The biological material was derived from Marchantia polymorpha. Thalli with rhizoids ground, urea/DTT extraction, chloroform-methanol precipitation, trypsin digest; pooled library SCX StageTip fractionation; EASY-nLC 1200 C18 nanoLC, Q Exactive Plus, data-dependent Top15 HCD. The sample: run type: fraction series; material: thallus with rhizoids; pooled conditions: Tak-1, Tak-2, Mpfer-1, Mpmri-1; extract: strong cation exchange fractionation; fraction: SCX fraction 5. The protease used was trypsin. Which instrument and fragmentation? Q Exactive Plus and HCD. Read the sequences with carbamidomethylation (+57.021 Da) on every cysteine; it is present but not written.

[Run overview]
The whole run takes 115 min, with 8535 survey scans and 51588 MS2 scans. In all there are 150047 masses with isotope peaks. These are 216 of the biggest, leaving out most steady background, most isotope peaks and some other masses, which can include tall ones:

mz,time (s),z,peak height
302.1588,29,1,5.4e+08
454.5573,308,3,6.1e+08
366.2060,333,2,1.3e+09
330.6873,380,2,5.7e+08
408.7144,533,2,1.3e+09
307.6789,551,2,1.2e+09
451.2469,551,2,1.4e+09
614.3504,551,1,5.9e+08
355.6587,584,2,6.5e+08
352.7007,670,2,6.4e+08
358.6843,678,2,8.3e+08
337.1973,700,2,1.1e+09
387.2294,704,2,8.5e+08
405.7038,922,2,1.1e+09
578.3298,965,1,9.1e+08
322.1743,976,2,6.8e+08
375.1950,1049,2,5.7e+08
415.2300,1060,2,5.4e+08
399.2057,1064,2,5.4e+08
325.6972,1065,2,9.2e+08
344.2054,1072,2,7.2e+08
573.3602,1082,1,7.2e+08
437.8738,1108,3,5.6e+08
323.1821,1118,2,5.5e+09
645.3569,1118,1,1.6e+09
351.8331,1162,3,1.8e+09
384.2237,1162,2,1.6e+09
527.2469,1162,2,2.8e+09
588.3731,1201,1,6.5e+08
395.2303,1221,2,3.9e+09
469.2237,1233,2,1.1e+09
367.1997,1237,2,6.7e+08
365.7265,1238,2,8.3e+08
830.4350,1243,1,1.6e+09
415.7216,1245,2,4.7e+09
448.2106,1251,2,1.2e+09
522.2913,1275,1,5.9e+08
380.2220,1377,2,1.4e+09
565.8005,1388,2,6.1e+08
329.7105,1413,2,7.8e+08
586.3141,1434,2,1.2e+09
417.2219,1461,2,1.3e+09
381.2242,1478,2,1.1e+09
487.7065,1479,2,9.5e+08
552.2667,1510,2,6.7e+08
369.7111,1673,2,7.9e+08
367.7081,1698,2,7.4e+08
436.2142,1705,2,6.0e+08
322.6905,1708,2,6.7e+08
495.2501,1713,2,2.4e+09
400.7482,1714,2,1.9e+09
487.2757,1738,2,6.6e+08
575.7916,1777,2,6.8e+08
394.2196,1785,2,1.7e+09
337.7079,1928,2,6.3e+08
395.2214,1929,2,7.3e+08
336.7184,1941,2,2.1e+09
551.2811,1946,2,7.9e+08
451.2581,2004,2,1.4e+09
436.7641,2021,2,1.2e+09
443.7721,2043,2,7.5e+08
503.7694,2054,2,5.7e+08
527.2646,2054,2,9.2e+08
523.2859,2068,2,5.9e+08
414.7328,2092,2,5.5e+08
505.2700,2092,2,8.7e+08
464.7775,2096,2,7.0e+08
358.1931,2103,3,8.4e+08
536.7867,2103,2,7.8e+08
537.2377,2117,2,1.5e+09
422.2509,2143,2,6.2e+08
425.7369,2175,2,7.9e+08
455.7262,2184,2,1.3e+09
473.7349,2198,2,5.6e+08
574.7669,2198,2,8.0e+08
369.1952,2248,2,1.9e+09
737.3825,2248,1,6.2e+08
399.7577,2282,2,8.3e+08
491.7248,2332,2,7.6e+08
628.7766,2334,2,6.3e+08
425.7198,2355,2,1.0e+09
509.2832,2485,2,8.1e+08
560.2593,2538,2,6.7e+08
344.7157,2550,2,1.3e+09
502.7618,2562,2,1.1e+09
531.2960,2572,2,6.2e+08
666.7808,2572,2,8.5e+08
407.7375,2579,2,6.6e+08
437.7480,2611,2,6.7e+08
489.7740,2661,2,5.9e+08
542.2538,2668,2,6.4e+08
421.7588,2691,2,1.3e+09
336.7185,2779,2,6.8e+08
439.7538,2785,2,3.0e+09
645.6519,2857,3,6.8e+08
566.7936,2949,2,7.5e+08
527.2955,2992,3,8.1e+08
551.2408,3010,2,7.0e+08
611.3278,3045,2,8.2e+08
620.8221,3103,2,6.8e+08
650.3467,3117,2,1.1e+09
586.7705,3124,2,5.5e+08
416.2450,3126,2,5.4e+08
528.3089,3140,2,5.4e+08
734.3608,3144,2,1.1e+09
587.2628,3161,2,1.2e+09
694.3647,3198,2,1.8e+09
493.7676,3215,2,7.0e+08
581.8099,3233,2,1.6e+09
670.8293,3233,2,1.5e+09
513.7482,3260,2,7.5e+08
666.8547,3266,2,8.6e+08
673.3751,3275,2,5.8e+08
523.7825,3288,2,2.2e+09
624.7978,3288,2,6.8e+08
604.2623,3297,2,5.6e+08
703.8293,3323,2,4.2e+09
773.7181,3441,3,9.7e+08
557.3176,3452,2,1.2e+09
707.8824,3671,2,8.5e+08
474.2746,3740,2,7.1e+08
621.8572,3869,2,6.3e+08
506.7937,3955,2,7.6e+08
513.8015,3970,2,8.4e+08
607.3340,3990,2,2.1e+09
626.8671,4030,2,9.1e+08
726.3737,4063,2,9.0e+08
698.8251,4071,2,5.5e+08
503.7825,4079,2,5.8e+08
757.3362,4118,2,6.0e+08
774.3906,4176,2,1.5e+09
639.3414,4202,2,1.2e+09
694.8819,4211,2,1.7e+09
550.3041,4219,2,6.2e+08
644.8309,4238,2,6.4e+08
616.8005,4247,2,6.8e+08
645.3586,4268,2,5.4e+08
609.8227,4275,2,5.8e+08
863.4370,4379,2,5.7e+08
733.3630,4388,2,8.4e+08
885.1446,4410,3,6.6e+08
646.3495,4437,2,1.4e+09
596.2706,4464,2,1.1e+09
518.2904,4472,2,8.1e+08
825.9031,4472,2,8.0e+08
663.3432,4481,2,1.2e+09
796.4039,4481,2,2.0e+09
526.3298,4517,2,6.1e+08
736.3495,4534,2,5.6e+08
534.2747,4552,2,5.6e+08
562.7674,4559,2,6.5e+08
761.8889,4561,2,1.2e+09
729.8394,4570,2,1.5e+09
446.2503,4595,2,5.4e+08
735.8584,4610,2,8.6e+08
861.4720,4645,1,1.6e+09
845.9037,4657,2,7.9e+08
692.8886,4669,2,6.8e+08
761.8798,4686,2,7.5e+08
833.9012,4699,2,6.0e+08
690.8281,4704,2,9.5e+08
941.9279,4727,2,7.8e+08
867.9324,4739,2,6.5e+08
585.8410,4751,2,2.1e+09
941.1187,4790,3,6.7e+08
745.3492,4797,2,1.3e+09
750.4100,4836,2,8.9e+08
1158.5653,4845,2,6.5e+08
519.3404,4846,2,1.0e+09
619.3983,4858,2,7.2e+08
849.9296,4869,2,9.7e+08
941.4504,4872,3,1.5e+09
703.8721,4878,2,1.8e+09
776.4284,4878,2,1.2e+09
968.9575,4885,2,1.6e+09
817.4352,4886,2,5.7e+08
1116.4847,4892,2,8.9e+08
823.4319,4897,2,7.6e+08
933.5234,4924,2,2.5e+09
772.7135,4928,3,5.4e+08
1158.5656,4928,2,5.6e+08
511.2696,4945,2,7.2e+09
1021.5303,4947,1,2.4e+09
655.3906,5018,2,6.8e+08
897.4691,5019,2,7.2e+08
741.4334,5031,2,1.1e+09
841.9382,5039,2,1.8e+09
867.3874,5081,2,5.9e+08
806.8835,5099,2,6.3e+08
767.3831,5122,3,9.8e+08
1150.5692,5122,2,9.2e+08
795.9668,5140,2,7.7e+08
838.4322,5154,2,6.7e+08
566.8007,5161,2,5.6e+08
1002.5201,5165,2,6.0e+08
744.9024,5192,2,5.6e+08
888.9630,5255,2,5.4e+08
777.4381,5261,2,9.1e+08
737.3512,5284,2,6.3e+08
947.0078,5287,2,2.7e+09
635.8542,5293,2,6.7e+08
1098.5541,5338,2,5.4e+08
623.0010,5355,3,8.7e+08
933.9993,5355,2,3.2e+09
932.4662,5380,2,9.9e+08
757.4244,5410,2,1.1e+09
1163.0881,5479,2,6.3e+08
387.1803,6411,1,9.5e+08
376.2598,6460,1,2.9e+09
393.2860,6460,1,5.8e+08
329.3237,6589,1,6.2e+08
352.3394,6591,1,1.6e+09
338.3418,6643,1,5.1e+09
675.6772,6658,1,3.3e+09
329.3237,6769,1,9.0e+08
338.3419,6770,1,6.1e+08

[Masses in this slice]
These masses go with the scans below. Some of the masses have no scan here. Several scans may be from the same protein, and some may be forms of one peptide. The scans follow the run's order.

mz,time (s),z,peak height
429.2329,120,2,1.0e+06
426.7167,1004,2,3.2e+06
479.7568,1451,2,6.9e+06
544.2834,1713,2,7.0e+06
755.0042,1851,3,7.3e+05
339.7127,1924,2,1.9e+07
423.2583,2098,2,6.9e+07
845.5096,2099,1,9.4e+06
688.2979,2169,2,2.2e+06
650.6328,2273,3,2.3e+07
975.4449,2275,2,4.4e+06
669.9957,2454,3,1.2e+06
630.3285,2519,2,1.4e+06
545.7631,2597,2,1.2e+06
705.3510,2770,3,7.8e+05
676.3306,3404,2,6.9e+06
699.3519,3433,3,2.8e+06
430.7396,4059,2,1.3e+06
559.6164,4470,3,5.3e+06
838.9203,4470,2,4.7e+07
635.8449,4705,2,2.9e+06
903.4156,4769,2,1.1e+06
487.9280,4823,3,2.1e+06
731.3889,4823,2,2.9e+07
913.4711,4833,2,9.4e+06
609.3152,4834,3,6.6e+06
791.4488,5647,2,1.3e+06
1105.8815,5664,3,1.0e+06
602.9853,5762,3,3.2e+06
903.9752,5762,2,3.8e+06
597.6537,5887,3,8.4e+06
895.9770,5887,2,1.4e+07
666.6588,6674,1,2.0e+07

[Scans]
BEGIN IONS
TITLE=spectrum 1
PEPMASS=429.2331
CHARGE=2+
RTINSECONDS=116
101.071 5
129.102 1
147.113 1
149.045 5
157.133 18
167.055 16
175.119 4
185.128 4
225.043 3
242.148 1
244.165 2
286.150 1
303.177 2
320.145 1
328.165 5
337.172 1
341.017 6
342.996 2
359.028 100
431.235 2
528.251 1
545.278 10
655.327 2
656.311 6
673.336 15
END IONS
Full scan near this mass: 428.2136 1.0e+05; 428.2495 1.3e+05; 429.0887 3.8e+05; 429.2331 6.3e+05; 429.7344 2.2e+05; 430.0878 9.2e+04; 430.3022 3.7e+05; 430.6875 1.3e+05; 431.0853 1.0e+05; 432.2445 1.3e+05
Peak labels: 101.071 imm. Q; 157.133 a2; 175.119 y1; 185.128 b2; 286.150 y2-17; 303.177 y2; 337.172 y5^2+; 431.235 y3; 528.251 y4-17; 545.278 y4; 656.311 y5-17; 673.336 y5
ID: ALQNQQR - secure
Protein: protein-serine/threonine phosphatase (AXG93_313s1190, A0A176VEK4)

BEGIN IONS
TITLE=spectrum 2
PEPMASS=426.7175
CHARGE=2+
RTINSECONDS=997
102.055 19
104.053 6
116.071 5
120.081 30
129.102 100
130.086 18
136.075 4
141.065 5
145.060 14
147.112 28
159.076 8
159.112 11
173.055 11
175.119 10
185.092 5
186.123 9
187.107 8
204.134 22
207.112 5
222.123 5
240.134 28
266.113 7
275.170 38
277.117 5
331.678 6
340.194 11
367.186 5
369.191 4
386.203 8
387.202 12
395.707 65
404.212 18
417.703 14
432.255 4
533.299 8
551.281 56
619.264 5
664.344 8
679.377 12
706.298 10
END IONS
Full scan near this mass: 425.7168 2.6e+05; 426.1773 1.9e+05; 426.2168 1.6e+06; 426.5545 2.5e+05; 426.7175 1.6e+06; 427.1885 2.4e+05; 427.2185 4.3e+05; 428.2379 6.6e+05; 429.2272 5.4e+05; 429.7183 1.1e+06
Peak labels: 104.053 imm. M; 175.119 y1; 417.703 prec-18^2+; 432.255 y4; 533.299 y5; 664.344 y6
ID: STMTSAVR - favoured
Protein: Peroxidase (AXG93_2334s1100, A0A176W6Y1), if the peptide is right

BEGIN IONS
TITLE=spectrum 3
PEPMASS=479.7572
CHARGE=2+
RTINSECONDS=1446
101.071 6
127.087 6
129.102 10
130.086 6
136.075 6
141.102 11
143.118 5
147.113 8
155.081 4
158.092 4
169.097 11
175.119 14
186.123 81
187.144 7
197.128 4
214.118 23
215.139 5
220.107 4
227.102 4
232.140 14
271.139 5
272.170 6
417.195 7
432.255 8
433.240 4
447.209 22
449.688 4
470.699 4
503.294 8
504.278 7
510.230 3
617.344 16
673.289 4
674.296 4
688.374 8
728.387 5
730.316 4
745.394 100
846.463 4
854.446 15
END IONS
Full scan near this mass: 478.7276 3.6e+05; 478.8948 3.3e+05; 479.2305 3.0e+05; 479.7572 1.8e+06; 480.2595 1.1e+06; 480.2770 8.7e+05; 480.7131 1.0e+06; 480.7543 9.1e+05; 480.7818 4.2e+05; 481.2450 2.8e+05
Peak labels: 158.092 y1-17; 175.119 y1; 186.123 a2; 214.118 b2; 271.139 b3; 432.255 y4; 503.294 y5; 510.230 b6-17; 688.374 y7; 745.394 y8
ID: NVGANAGSLR - secure
Protein: Peroxidase (AXG93_2334s1100, A0A176W6Y1)

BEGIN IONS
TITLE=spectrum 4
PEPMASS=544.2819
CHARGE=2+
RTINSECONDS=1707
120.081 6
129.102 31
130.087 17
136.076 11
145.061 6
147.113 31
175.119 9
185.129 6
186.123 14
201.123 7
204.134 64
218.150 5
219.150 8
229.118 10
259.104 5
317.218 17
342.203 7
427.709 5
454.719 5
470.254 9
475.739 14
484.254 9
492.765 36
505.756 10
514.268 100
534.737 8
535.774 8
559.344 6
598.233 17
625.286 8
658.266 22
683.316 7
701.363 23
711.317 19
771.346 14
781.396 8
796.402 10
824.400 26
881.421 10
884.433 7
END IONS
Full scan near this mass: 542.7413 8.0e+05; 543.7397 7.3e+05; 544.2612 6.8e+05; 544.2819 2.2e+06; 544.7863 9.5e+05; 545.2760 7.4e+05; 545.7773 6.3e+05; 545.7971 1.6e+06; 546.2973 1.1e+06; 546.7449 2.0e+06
Peak labels: none made
ID: none found

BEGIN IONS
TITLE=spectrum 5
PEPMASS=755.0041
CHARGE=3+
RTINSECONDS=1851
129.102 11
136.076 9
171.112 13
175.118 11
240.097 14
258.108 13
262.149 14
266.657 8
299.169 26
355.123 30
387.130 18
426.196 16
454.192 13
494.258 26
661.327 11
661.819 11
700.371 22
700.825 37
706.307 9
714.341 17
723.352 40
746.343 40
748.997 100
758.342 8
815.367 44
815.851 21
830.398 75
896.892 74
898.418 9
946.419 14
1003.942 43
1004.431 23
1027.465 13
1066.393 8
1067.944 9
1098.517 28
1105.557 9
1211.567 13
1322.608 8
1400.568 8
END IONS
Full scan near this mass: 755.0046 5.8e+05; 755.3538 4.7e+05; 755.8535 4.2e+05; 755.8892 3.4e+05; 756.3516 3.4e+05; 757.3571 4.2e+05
Peak labels: 136.076 imm. Y; 175.118 y1; 240.097 b2-17; 355.123 b3-17; 454.192 b4-17; 700.371 y7; 700.825 y13^2+; 748.997 prec-18^3+; 758.342 y14^2+; 815.367 y15^2+; 896.892 y16^2+; 946.419 y17^2+; 1003.942 y18^2+
ID: QQDVYNDGQRDEDSAQPAAR - probable
Protein: RRM domain-containing protein (Mp_1g04100, A0AAF6ALB7)

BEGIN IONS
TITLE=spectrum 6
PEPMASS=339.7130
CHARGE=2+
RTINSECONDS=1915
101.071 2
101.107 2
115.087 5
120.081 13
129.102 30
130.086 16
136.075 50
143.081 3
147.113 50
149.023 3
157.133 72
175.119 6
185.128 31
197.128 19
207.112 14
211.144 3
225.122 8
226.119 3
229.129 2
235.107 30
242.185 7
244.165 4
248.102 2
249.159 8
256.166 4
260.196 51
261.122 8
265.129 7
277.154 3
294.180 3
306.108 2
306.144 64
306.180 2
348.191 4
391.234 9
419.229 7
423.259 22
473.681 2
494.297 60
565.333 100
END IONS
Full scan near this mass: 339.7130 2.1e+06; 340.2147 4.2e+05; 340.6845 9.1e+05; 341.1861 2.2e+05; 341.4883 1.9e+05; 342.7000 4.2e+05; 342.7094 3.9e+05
Peak labels: none made
ID: unassigned

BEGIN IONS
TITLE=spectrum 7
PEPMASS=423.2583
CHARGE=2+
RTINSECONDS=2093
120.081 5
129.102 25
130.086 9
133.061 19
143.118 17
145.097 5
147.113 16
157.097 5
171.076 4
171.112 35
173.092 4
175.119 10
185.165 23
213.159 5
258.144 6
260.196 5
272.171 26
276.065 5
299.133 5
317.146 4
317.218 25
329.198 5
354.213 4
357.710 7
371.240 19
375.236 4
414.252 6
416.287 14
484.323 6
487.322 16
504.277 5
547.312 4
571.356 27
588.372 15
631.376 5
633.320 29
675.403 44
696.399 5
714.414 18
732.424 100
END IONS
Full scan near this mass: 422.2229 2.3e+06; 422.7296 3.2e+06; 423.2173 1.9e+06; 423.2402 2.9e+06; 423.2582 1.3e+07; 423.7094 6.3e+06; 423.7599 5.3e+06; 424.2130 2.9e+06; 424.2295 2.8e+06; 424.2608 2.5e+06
Peak labels: 129.102 y1-18; 130.086 y1-17; 143.118 a2; 145.097 int. TA-28; 147.113 y1; 157.097 int. VG; 171.112 b2; 173.092 int. TA; 258.144 b3; 260.196 y2; 317.146 int. GSTA; 317.218 y3; 329.198 y7-18^2+; 357.710 y8-18^2+; 414.252 prec-18^2+; 416.287 y4; 487.322 y5; 588.372 y6; 675.403 y7; 714.414 y8-18; 732.424 y8
ID: LGSTAVGLK - secure
Protein: Proteasome subunit alpha type (AXG93_473s1150, A0A176W2E7)

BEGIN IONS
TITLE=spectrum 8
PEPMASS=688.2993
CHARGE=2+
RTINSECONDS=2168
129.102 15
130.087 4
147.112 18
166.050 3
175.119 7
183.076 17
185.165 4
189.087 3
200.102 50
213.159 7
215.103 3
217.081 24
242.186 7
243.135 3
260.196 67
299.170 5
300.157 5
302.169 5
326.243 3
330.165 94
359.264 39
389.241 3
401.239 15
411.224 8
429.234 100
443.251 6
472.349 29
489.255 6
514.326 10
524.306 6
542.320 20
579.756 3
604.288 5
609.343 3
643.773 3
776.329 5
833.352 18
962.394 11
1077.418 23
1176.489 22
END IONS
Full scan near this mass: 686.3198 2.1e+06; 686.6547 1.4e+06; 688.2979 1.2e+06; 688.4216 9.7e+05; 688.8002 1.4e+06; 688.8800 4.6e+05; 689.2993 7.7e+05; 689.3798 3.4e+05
Peak labels: 175.119 y1; 183.076 b2-17; 200.102 b2; 299.170 b3; 489.255 y3; 604.288 y4; 643.773 y11-18^2+; 776.329 y6; 833.352 y7; 962.394 y8; 1077.418 y9; 1176.489 y10
ID: AQVDEGGDDWQR - secure
Protein: Uncharacterized protein (AXG93_4368s1110, A0A176VZJ3)

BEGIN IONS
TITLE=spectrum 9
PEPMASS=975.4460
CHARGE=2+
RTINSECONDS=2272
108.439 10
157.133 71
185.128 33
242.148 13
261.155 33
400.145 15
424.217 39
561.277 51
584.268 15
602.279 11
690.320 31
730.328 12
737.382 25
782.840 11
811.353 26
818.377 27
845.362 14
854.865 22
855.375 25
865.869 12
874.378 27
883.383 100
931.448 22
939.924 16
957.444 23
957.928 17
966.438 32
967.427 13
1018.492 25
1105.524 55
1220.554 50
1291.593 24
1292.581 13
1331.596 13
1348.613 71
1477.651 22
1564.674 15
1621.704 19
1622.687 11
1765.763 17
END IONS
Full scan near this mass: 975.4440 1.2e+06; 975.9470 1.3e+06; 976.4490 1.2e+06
Peak labels: 157.133 a2; 185.128 b2; 242.148 b3; 261.155 y2; 424.217 y3; 561.277 y4; 584.268 b7-18; 602.279 b7; 690.320 y5; 730.328 b9; 782.840 y14^2+; 811.353 y15^2+; 818.377 y6; 845.362 b10; 854.865 y16^2+; 855.375 y16^2+ 13C; 874.378 y17-18^2+; 883.383 y17^2+; 931.448 y7; 939.924 y18^2+; 966.438 prec-18^2+; 1018.492 y8; 1105.524 y9; 1220.554 y10; 1291.593 y11; 1331.596 y12-17; 1348.613 y12; 1477.651 y13; 1564.674 y14; 1621.704 y15; 1765.763 y17
ID: AIGSGSEGADSSLQEHYNK - secure
Protein: Proteasome subunit alpha type (AXG93_473s1150, A0A176W2E7)

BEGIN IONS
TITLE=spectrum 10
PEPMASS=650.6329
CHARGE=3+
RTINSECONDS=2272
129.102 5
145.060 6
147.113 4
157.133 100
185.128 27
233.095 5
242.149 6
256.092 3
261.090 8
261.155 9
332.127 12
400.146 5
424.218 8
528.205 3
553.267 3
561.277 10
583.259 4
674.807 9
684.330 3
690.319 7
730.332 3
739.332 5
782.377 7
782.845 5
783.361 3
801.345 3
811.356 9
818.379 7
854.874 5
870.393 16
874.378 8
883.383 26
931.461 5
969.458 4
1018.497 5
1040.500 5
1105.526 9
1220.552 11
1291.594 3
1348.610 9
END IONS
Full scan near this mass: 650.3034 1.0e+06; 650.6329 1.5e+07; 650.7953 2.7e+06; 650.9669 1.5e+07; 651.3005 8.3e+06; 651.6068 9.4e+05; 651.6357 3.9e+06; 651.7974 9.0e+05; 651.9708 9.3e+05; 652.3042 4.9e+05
The same neutral mass as scan 9, at another charge and at about the same time. Shared peaks include that scan's y9, y10, y11, y12, y14^2+, y15^2+, y16^2+ and y17^2+.
Peak labels: 129.102 y1-18; 145.060 int. GS; 147.113 y1; 157.133 a2; 185.128 b2; 242.149 b3; 261.155 y2; 424.218 y3; 553.267 y9^2+; 561.277 y4; 674.807 y12^2+; 690.319 y5; 730.332 b9; 739.332 y13^2+; 782.845 y14^2+; 801.345 y6-17; 811.356 y15^2+; 818.379 y6; 854.874 y16^2+; 874.378 y17-18^2+; 883.383 y17^2+; 931.461 y7; 1018.497 y8; 1105.526 y9; 1220.552 y10; 1291.594 y11; 1348.610 y12
ID: AIGSGSEGADSSLQEHYNK - secure
Protein: Proteasome subunit alpha type (AXG93_473s1150, A0A176W2E7)

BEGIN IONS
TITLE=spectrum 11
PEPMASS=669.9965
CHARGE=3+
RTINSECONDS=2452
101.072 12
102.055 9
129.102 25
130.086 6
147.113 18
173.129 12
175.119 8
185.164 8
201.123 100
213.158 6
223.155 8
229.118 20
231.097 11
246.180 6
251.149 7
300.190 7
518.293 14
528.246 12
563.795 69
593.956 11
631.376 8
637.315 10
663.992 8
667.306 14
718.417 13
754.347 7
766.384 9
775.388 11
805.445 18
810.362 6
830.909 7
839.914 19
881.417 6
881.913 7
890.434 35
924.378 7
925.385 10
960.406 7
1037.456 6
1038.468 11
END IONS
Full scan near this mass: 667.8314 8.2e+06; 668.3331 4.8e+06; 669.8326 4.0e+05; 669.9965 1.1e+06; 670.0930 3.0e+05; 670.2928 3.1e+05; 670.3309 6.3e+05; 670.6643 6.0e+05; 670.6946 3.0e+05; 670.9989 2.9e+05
Peak labels: 101.072 imm. Q; 102.055 imm. E; 129.102 y1-18; 130.086 y1-17; 147.113 y1; 201.123 a2; 229.118 b2; 231.097 int. TE; 246.180 y2; 518.293 y5; 593.956 y16^3+; 631.376 y6; 663.992 prec-18^3+; 718.417 y7; 766.384 y14-18^2+; 775.388 y14^2+; 805.445 y8; 830.909 y15-18^2+; 839.914 y15^2+; 881.417 y16-18^2+; 881.913 b16^2+; 890.434 y16^2+; 960.406 b8
ID: DLTEEEKDDKSSLSGQVK - secure
Protein: TFIIS central domain-containing protein (Mp_4g01870, A0AAF6B5B7)

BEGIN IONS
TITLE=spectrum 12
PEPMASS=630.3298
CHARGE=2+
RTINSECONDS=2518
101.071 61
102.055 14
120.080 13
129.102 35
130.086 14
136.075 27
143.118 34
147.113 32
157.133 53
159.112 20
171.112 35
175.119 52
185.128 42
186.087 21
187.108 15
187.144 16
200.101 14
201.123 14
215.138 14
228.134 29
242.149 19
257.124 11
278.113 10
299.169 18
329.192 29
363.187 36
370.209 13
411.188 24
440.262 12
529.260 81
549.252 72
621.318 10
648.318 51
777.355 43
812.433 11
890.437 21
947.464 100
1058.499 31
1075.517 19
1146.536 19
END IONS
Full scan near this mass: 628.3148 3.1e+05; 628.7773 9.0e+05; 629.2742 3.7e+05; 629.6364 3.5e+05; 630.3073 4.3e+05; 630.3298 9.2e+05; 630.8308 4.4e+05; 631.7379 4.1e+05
Peak labels: 101.071 imm. Q; 102.055 imm. E; 129.102 y1-18; 130.086 y1-17; 143.118 int. GL-28; 147.113 y1; 157.133 a2; 171.112 int. GL; 185.128 b2; 186.087 int. QG; 200.101 int. AQ; 257.124 int. AQG; 299.169 int. QGL; 363.187 y3; 370.209 b4; 529.260 y10-18^2+; 549.252 y5; 621.318 prec-18^2+; 648.318 y6; 777.355 y7; 890.437 y8; 947.464 y9; 1058.499 y10-17; 1075.517 y10
ID: LAQGLEVGESEK - secure
Protein: Uncharacterized protein (AXG93_2899s1010, A0A176VC32)

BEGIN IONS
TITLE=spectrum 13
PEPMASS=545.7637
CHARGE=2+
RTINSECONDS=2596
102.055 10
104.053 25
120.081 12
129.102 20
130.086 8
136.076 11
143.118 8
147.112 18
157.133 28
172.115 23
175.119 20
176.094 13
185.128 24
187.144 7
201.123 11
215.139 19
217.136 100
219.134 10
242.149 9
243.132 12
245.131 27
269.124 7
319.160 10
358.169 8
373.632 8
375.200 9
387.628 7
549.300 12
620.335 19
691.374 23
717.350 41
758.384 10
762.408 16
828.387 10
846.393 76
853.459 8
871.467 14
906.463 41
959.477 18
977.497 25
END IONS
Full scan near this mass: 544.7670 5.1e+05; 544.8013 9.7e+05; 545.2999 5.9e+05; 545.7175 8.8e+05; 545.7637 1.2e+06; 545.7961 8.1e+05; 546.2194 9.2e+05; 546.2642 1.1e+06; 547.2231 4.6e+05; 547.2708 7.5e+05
Peak labels: 102.055 imm. E; 104.053 imm. M; 157.133 int. LA-28; 175.119 y1; 185.128 int. LA; 215.139 int. LE-28; 217.136 a2; 242.149 int. GLA; 243.132 int. LE; 245.131 b2; 358.169 y3-17; 375.200 y3; 717.350 y7; 828.387 y8-18; 846.393 y8; 959.477 y9
ID: MLEGDGLAER - secure
Protein: non-specific serine/threonine protein kinase (AXG93_1543s1200, A0A176VXF9)

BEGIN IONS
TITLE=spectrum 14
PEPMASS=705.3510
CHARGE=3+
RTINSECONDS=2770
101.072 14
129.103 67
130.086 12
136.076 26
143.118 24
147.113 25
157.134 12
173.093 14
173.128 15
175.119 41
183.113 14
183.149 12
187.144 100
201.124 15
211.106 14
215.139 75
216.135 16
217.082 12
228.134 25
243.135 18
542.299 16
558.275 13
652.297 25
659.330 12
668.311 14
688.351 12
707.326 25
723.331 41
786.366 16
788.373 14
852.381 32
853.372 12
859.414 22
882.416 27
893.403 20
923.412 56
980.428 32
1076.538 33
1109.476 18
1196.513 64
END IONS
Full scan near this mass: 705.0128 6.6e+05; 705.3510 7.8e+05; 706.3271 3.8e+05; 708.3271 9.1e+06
Peak labels: 129.103 y1-18; 130.086 y1-17; 147.113 y1; 216.135 b2; 542.299 b6; 652.297 y6; 723.331 y7; 852.381 y8; 859.414 y9-64; 923.412 y9; 1076.538 b12
ID: SKPASAPPPADGIAEAGDM(+15.99)SVK via the M+2 peak - probable
Protein: RRM domain-containing protein (Mp_1g04100, A0AAF6ALB7)

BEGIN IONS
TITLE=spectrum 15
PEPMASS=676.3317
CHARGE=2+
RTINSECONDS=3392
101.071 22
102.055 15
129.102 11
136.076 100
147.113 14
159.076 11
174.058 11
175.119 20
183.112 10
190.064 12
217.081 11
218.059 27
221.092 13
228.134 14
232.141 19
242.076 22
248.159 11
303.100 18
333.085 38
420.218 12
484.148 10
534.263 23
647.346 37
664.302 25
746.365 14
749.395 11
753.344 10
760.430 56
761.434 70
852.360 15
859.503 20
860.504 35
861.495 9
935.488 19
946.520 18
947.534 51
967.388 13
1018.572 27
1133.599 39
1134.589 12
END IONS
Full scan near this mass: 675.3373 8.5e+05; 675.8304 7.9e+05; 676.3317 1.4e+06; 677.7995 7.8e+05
Peak labels: 175.119 y1; 190.064 a2; 218.059 b2; 333.085 b3; 420.218 y4; 534.263 y5; 647.346 y6; 760.430 y7; 761.434 y7 13C; 859.503 y8; 860.504 y8 13C
ID: GCDASVLLNSASR via the M+2 peak - secure
Protein: Peroxidase (AXG93_1054s1620, A0A176WPC6)

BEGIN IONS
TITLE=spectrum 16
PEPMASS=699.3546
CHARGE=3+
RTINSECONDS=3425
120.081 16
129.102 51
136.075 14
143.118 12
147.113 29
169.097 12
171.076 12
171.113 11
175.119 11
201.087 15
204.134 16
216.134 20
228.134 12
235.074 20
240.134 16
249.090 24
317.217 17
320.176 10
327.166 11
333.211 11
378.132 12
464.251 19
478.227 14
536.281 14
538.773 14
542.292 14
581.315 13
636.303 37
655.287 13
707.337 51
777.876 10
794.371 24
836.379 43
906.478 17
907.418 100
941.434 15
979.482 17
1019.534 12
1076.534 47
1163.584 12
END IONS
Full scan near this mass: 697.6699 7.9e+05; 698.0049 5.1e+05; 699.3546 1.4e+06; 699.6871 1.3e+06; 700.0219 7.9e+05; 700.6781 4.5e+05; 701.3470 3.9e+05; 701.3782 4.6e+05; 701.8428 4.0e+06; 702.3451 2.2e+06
Peak labels: 129.102 y1-18; 143.118 int. GI-28; 147.113 y1; 169.097 int. PA; 171.113 int. GI; 201.087 int. AE; 216.134 b2; 320.176 b7^2+; 327.166 int. PASA; 333.211 y3; 464.251 y4; 478.227 int. PPPAD; 538.773 b12^2+; 542.292 b6; 636.303 y6; 707.337 y7; 777.876 y16^2+; 836.379 y8; 907.418 y9; 1076.534 b12
ID: SKPASAPPPADGIAEAGDMSVK - probable
Protein: RRM domain-containing protein (Mp_1g04100, A0AAF6ALB7)

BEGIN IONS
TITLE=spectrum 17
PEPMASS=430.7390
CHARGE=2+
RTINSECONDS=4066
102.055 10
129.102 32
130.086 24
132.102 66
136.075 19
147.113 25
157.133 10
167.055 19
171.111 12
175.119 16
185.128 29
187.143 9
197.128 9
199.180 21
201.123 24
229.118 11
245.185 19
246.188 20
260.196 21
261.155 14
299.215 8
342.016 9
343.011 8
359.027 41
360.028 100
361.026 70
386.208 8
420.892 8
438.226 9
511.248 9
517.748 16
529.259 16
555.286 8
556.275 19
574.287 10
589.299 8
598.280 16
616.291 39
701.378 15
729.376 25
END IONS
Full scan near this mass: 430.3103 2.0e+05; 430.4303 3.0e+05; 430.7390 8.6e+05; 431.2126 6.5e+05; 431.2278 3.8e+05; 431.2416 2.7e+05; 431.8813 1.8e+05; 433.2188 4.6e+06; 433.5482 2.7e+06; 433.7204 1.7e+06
Peak labels: 132.102 y1; 245.185 y2; 511.248 b5-18; 529.259 b5; 598.280 b6-18; 616.291 b6; 701.378 a7; 729.376 b7
ID: KGDLDSLI - probable
Protein: phosphoglycerate mutase (2,3-diphosphoglycerate-dependent) (AXG93_4831s1090, A0A176W8D7)

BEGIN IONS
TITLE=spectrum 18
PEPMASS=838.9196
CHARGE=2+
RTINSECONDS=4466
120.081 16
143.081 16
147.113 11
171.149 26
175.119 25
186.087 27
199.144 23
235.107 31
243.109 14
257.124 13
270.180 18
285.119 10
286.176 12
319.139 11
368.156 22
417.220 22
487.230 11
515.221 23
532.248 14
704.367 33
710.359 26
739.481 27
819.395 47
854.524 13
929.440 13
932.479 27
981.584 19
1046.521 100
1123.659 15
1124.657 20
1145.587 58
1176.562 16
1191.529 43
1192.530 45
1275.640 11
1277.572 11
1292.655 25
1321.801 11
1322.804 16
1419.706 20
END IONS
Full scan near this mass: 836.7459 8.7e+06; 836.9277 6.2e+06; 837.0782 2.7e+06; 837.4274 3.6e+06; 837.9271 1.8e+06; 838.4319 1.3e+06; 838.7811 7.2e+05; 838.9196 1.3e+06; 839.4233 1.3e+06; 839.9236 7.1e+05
Peak labels: 120.081 imm. F; 143.081 b2; 175.119 y1; 186.087 int. GQ; 243.109 int. AGN; 319.139 int. GNF; 368.156 b5-17; 417.220 y4; 515.221 b6-17; 532.248 b6; 704.367 y7; 819.395 y8; 932.479 y9; 1046.521 y10; 1145.587 y11; 1275.640 y12-17; 1292.655 y12
ID: AAAGNFVNLDSSLGGQR - secure
Protein: Peroxidase (AXG93_1054s1620, A0A176WPC6)

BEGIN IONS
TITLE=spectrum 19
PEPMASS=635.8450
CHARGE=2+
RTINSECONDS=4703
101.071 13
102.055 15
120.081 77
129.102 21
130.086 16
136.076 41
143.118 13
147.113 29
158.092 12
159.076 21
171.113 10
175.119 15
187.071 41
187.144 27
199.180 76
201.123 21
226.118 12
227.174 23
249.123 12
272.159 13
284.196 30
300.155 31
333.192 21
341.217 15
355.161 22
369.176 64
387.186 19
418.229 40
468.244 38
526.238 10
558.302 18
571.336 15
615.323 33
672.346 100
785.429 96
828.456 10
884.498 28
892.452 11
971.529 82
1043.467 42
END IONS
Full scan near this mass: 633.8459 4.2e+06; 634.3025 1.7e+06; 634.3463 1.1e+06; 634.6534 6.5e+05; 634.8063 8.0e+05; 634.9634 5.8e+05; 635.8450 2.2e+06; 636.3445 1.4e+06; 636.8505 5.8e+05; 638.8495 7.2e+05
Peak labels: 101.071 imm. Q; 129.102 y1-18; 130.086 y1-17; 143.118 int. IG-28; 147.113 y1; 159.076 a2; 171.113 int. IG; 187.071 b2; 201.123 int. IS; 226.118 int. PQ; 272.159 a3; 300.155 b3; 333.192 y2; 369.176 b4-18; 387.186 b4; 468.244 b5-18; 558.302 y4; 615.323 y5; 672.346 y6; 785.429 y7; 884.498 y8; 971.529 y9
ID: DAISVIGGPQWK - secure
Protein: a variant or close relative of Peroxidase (AXG93_1054s1620, A0A176WPC6)

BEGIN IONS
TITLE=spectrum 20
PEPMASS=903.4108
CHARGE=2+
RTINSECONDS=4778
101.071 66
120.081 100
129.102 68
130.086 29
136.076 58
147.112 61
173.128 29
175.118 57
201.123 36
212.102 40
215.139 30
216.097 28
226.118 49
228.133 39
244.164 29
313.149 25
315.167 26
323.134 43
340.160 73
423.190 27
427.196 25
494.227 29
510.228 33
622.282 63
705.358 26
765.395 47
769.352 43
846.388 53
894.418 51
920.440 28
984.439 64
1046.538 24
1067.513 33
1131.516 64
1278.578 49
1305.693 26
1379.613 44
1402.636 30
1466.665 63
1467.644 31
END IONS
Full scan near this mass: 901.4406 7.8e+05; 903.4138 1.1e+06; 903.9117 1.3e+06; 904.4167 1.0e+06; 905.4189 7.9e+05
Peak labels: 101.071 imm. Q; 120.081 imm. F; 129.102 y1-18; 130.086 y1-17; 147.112 y1; 212.102 b2; 216.097 int. QS; 226.118 int. PQ; 313.149 int. PQS; 323.134 b3-17; 340.160 b3; 423.190 y3; 427.196 b4; 494.227 y4; 510.228 b5-18; 622.282 y6; 705.358 y7-64; 769.352 y7; 846.388 y15^2+; 920.440 y9-64; 984.439 y9; 1067.513 y10-64; 1131.516 y10; 1278.578 y11; 1379.613 y12; 1466.665 y13
ID: NPQSTFFSQFGAAM(+15.99)EK - secure
Protein: Peroxidase (AXG93_1054s1620, A0A176WPC6)

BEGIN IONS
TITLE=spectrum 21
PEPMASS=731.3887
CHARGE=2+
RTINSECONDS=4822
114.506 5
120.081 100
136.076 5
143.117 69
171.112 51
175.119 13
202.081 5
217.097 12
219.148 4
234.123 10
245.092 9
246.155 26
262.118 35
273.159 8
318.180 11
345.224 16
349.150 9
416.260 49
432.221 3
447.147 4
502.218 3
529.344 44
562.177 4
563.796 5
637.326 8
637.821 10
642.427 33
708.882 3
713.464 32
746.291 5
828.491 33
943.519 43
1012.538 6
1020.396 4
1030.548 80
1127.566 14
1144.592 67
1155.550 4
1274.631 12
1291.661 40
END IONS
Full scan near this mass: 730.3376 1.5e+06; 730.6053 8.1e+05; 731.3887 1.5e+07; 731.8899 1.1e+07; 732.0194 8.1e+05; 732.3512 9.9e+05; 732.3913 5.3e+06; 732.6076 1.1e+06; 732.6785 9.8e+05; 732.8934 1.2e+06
Peak labels: 120.081 imm. F; 143.117 a2; 171.112 b2; 175.119 y1; 202.081 int. NS; 234.123 int. FN-28; 246.155 y2; 262.118 int. FN; 318.180 b3; 345.224 y3; 349.150 int. FNS; 416.260 y4; 432.221 b4; 529.344 y5; 563.796 y11-18^2+; 637.326 y12-18^2+; 637.821 y12-17^2+; 642.427 y6; 713.464 y7; 828.491 y8; 943.519 y9; 1012.538 y10-18; 1030.548 y10; 1127.566 y11-17; 1144.592 y11; 1274.631 y12-17; 1291.661 y12
ID: AVFNSDDALIAVAR - secure
Protein: Peroxidase (AXG93_1054s1620, A0A176WPC6)

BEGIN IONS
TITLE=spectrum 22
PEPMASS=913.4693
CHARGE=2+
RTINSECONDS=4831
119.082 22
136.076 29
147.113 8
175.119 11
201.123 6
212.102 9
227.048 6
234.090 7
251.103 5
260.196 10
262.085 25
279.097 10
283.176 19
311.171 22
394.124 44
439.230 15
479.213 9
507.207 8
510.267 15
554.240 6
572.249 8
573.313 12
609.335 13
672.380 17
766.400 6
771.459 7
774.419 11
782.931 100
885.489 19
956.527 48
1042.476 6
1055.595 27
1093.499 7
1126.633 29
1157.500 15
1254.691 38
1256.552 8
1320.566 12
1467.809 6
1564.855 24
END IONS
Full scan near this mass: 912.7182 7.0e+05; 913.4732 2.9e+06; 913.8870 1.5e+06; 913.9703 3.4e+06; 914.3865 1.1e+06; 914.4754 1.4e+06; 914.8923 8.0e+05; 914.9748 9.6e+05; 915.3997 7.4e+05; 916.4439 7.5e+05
Peak labels: 175.119 y1; 212.102 int. PGG; 234.090 a2; 262.085 b2; 311.171 int. PGGV; 439.230 int. PGGVQ; 510.267 int. PGGVQA; 554.240 b6-18; 572.249 b6; 573.313 y5; 672.380 y6; 774.419 y16-17^2+; 782.931 y16^2+; 885.489 y8; 956.527 y9; 1055.595 y10; 1126.633 y11; 1254.691 y12; 1467.809 y15; 1564.855 y16
ID: TCPGGVQAVANVVNNAVR - secure
Protein: Peroxidase (AXG93_1054s1620, A0A176WPC6)

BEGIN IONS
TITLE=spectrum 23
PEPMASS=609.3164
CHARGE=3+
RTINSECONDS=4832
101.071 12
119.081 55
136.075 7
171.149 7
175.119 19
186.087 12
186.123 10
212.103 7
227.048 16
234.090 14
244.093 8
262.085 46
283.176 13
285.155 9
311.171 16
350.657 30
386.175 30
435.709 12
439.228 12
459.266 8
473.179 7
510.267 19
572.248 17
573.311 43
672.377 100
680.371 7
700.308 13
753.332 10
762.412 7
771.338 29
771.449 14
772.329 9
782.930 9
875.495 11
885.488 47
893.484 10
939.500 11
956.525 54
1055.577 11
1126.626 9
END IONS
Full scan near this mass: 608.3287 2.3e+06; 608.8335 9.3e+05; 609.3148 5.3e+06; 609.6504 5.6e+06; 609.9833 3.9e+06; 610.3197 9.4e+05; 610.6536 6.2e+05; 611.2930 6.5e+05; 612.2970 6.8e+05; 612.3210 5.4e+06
The same neutral mass as scan 22, in a different charge state and at about the same time. Recurring here: that scan's b6, y1, y5, y6, y8, y9, y11 and y16^2+.
Peak labels: 101.071 imm. Q; 175.119 y1; 186.087 int. AN; 212.103 int. PGG; 234.090 a2; 262.085 b2; 285.155 int. GVQ; 311.171 int. PGGV; 439.228 int. PGGVQ; 459.266 y4; 473.179 b5; 510.267 int. PGGVQA; 572.248 b6; 573.311 y5; 672.377 y6; 700.308 b7; 753.332 b8-18; 771.338 b8; 771.449 y7; 782.930 y16^2+; 885.488 y8; 939.500 y9-17; 956.525 y9; 1126.626 y11
ID: TCPGGVQAVANVVNNAVR - secure
Protein: Peroxidase (AXG93_1054s1620, A0A176WPC6)

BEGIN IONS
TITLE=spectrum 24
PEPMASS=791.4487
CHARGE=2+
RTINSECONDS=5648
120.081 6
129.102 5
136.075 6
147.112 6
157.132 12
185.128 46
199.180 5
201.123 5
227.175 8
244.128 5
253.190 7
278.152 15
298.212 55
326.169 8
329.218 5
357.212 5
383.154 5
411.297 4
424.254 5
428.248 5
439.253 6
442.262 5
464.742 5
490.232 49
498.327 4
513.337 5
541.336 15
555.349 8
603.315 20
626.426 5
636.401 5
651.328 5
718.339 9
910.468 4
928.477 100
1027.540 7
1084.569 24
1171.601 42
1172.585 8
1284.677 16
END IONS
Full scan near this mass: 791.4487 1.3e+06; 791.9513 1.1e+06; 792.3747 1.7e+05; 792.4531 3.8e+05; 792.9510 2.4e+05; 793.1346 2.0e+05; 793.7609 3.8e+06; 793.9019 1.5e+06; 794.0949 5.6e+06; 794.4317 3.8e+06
Peak labels: 129.102 y1-18; 147.112 y1; 157.132 a2; 185.128 b2; 199.180 int. LL-28; 201.123 int. LS; 227.175 int. LL; 244.128 int. SGV; 278.152 y2; 298.212 b3; 326.169 int. PID; 357.212 int. LSGV; 411.297 b4; 439.253 int. PIDL; 464.742 y8^2+; 490.232 y4; 498.327 b5; 555.349 b6; 603.315 y5; 636.401 b7-18; 718.339 y6; 910.468 y8-18; 928.477 y8; 1027.540 y9; 1084.569 y10; 1171.601 y11; 1284.677 y12
ID: ALLLSGVPIDLPDMK - secure
Protein: RRM domain-containing protein (Mp_1g04100, A0AAF6ALB7)

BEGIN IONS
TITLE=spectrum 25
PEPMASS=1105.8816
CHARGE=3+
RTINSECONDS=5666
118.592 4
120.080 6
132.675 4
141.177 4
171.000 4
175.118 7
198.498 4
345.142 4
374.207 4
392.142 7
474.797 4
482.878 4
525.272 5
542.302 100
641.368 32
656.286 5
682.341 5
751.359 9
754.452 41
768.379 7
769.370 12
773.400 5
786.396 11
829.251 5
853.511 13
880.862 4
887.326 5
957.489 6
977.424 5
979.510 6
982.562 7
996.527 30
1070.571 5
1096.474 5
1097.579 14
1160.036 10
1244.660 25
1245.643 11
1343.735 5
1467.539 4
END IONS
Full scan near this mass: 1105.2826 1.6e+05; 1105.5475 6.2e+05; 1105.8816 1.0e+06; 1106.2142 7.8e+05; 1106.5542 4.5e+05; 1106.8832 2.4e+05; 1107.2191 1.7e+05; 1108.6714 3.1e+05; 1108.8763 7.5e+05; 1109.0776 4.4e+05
Peak labels: none made
ID: unknown

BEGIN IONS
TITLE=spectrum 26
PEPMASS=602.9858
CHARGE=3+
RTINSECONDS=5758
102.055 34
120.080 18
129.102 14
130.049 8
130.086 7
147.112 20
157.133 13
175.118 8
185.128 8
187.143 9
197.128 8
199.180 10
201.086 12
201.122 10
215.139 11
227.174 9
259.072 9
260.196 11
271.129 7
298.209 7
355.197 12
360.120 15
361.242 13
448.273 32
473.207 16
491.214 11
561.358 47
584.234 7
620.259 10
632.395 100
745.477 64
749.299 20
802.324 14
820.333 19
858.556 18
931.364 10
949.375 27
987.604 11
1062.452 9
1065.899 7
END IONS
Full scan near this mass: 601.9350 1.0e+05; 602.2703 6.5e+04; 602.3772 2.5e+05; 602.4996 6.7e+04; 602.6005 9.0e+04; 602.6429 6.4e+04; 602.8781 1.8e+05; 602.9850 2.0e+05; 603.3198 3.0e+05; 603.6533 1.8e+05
Peak labels: 102.055 a1; 129.102 y1-18; 130.086 y1-17; 147.112 y1; 157.133 int. LA-28; 185.128 int. LA; 187.143 int. TL-28; 197.128 int. TL-18; 199.180 int. LL-28; 201.086 int. EA; 201.122 int. LS; 215.139 int. TL; 227.174 int. LL; 259.072 b2-18; 260.196 y2; 298.209 int. LLA; 360.120 b3-18; 361.242 y3; 448.273 y4; 473.207 b4-18; 491.214 b4; 561.358 y5; 620.259 b5; 632.395 y6; 745.477 y7; 749.299 b6; 802.324 b7-18; 820.333 b7; 858.556 y8; 931.364 b8-18; 949.375 b8; 987.604 y9; 1062.452 b9
ID: EM(+15.99)TLEEAELLALSTLK - secure
Protein: Proteasome subunit alpha type (AXG93_473s1150, A0A176W2E7)

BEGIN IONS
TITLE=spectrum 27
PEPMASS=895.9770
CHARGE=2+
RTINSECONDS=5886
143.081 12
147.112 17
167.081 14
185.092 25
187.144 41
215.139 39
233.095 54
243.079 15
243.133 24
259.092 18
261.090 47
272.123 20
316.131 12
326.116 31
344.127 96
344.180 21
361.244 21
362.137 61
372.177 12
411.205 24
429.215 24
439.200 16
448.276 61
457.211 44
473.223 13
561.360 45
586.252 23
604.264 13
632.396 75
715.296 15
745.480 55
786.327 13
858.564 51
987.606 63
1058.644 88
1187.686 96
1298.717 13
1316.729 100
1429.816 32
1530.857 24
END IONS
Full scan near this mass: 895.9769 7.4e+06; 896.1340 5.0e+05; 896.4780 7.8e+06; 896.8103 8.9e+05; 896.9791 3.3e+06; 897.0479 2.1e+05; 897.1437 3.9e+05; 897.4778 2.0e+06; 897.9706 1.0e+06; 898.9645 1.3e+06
Compared with scan 26, this peptide measures about 16.00 Da lighter. Shared peaks include scan 26's y1, y3, y4, y5, y6, y7, y8 and y9. Shifted by that mass: scan 26's b5 to 604.264.
Peak labels: 147.112 y1; 187.144 int. TL-28; 215.139 int. TL; 233.095 a2; 243.079 b2-18; 243.133 int. LE; 259.092 int. EE; 261.090 b2; 344.127 b3-18; 344.180 int. TLE; 361.244 y3; 362.137 b3; 372.177 int. LEE; 448.276 y4; 457.211 b4-18; 473.223 int. TLEE; 561.360 y5; 586.252 b5-18; 604.264 b5; 632.396 y6; 715.296 b6-18; 745.480 y7; 786.327 b7-18; 858.564 y8; 987.606 y9; 1058.644 y10; 1187.686 y11; 1298.717 y12-18; 1316.729 y12; 1429.816 y13; 1530.857 y14
ID: EMTLEEAELLALSTLK - secure
Protein: Proteasome subunit alpha type (AXG93_473s1150, A0A176W2E7)

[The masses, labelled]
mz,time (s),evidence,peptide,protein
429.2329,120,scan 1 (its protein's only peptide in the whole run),ALQNQQR,protein-serine/threonine phosphatase (A0A176VEK4) (rests on one peptide)
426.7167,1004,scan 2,STMTSAVR (uncertain),"Peroxidase (A0A176W6Y1), if the peptide is right"
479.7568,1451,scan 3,NVGANAGSLR,Peroxidase (A0A176W6Y1)
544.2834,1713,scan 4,unknown,-
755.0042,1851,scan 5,QQDVYNDGQRDEDSAQPAAR,RRM domain-containing protein (A0AAF6ALB7)
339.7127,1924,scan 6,unknown,-
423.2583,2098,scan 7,LGSTAVGLK,Proteasome subunit alpha type (A0A176W2E7)
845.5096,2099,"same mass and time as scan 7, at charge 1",LGSTAVGLK,Proteasome subunit alpha type (A0A176W2E7)
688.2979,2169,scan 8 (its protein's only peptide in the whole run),AQVDEGGDDWQR,Uncharacterized protein (A0A176VZJ3) (rests on one peptide)
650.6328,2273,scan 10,AIGSGSEGADSSLQEHYNK,Proteasome subunit alpha type (A0A176W2E7)
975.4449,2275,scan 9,AIGSGSEGADSSLQEHYNK,Proteasome subunit alpha type (A0A176W2E7)
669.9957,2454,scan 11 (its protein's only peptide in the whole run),DLTEEEKDDKSSLSGQVK,TFIIS central domain-containing protein (A0AAF6B5B7) (rests on one peptide)
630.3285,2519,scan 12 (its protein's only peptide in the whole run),LAQGLEVGESEK,Uncharacterized protein (A0A176VC32) (rests on one peptide)
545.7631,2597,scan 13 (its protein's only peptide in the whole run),MLEGDGLAER,non-specific serine/threonine protein kinase (A0A176VXF9) (rests on one peptide)
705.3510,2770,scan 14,SKPASAPPPADGIAEAGDM(+15.99)SVK via the M+2 peak,RRM domain-containing protein (A0AAF6ALB7)
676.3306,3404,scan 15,GCDASVLLNSASR via the M+2 peak,Peroxidase (A0A176WPC6)
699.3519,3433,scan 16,SKPASAPPPADGIAEAGDMSVK,RRM domain-containing protein (A0AAF6ALB7)
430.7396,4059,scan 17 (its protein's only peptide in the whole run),KGDLDSLI,"phosphoglycerate mutase (2,3-diphosphoglycerate-dependent) (A0A176W8D7) (rests on one peptide)"
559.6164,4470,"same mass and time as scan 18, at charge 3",AAAGNFVNLDSSLGGQR,Peroxidase (A0A176WPC6)
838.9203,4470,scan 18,AAAGNFVNLDSSLGGQR,Peroxidase (A0A176WPC6)
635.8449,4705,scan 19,DAISVIGGPQWK,a variant or close relative of Peroxidase (A0A176WPC6)
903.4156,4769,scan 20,NPQSTFFSQFGAAM(+15.99)EK,Peroxidase (A0A176WPC6)
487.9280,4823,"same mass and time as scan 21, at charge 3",AVFNSDDALIAVAR,Peroxidase (A0A176WPC6)
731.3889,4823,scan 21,AVFNSDDALIAVAR,Peroxidase (A0A176WPC6)
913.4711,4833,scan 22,TCPGGVQAVANVVNNAVR,Peroxidase (A0A176WPC6)
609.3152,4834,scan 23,TCPGGVQAVANVVNNAVR,Peroxidase (A0A176WPC6)
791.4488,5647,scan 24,ALLLSGVPIDLPDMK,RRM domain-containing protein (A0AAF6ALB7)
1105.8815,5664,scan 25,unknown,-
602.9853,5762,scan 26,EM(+15.99)TLEEAELLALSTLK,Proteasome subunit alpha type (A0A176W2E7)
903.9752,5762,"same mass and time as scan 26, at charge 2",EM(+15.99)TLEEAELLALSTLK,Proteasome subunit alpha type (A0A176W2E7)
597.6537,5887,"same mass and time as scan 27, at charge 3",EMTLEEAELLALSTLK,Proteasome subunit alpha type (A0A176W2E7)
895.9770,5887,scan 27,EMTLEEAELLALSTLK,Proteasome subunit alpha type (A0A176W2E7)
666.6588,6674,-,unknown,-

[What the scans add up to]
- Scans 5, 14, 16 and 24: 3 peptides of RRM domain-containing protein (Mp_1g04100, A0AAF6ALB7). These scans cover residues 87-108, 455-469 and 548-567 of its 1170 residues.
- Scans 7, 9, 10, 26 and 27: 3 peptides of Proteasome subunit alpha type (AXG93_473s1150, A0A176W2E7). These scans cover residues 33-41 and 167-201 of its 249 residues.
- Scans 15, 18, 19, 20, 21, 22 and 23: 6 peptides of Peroxidase (AXG93_1054s1620, A0A176WPC6) or of its close relatives.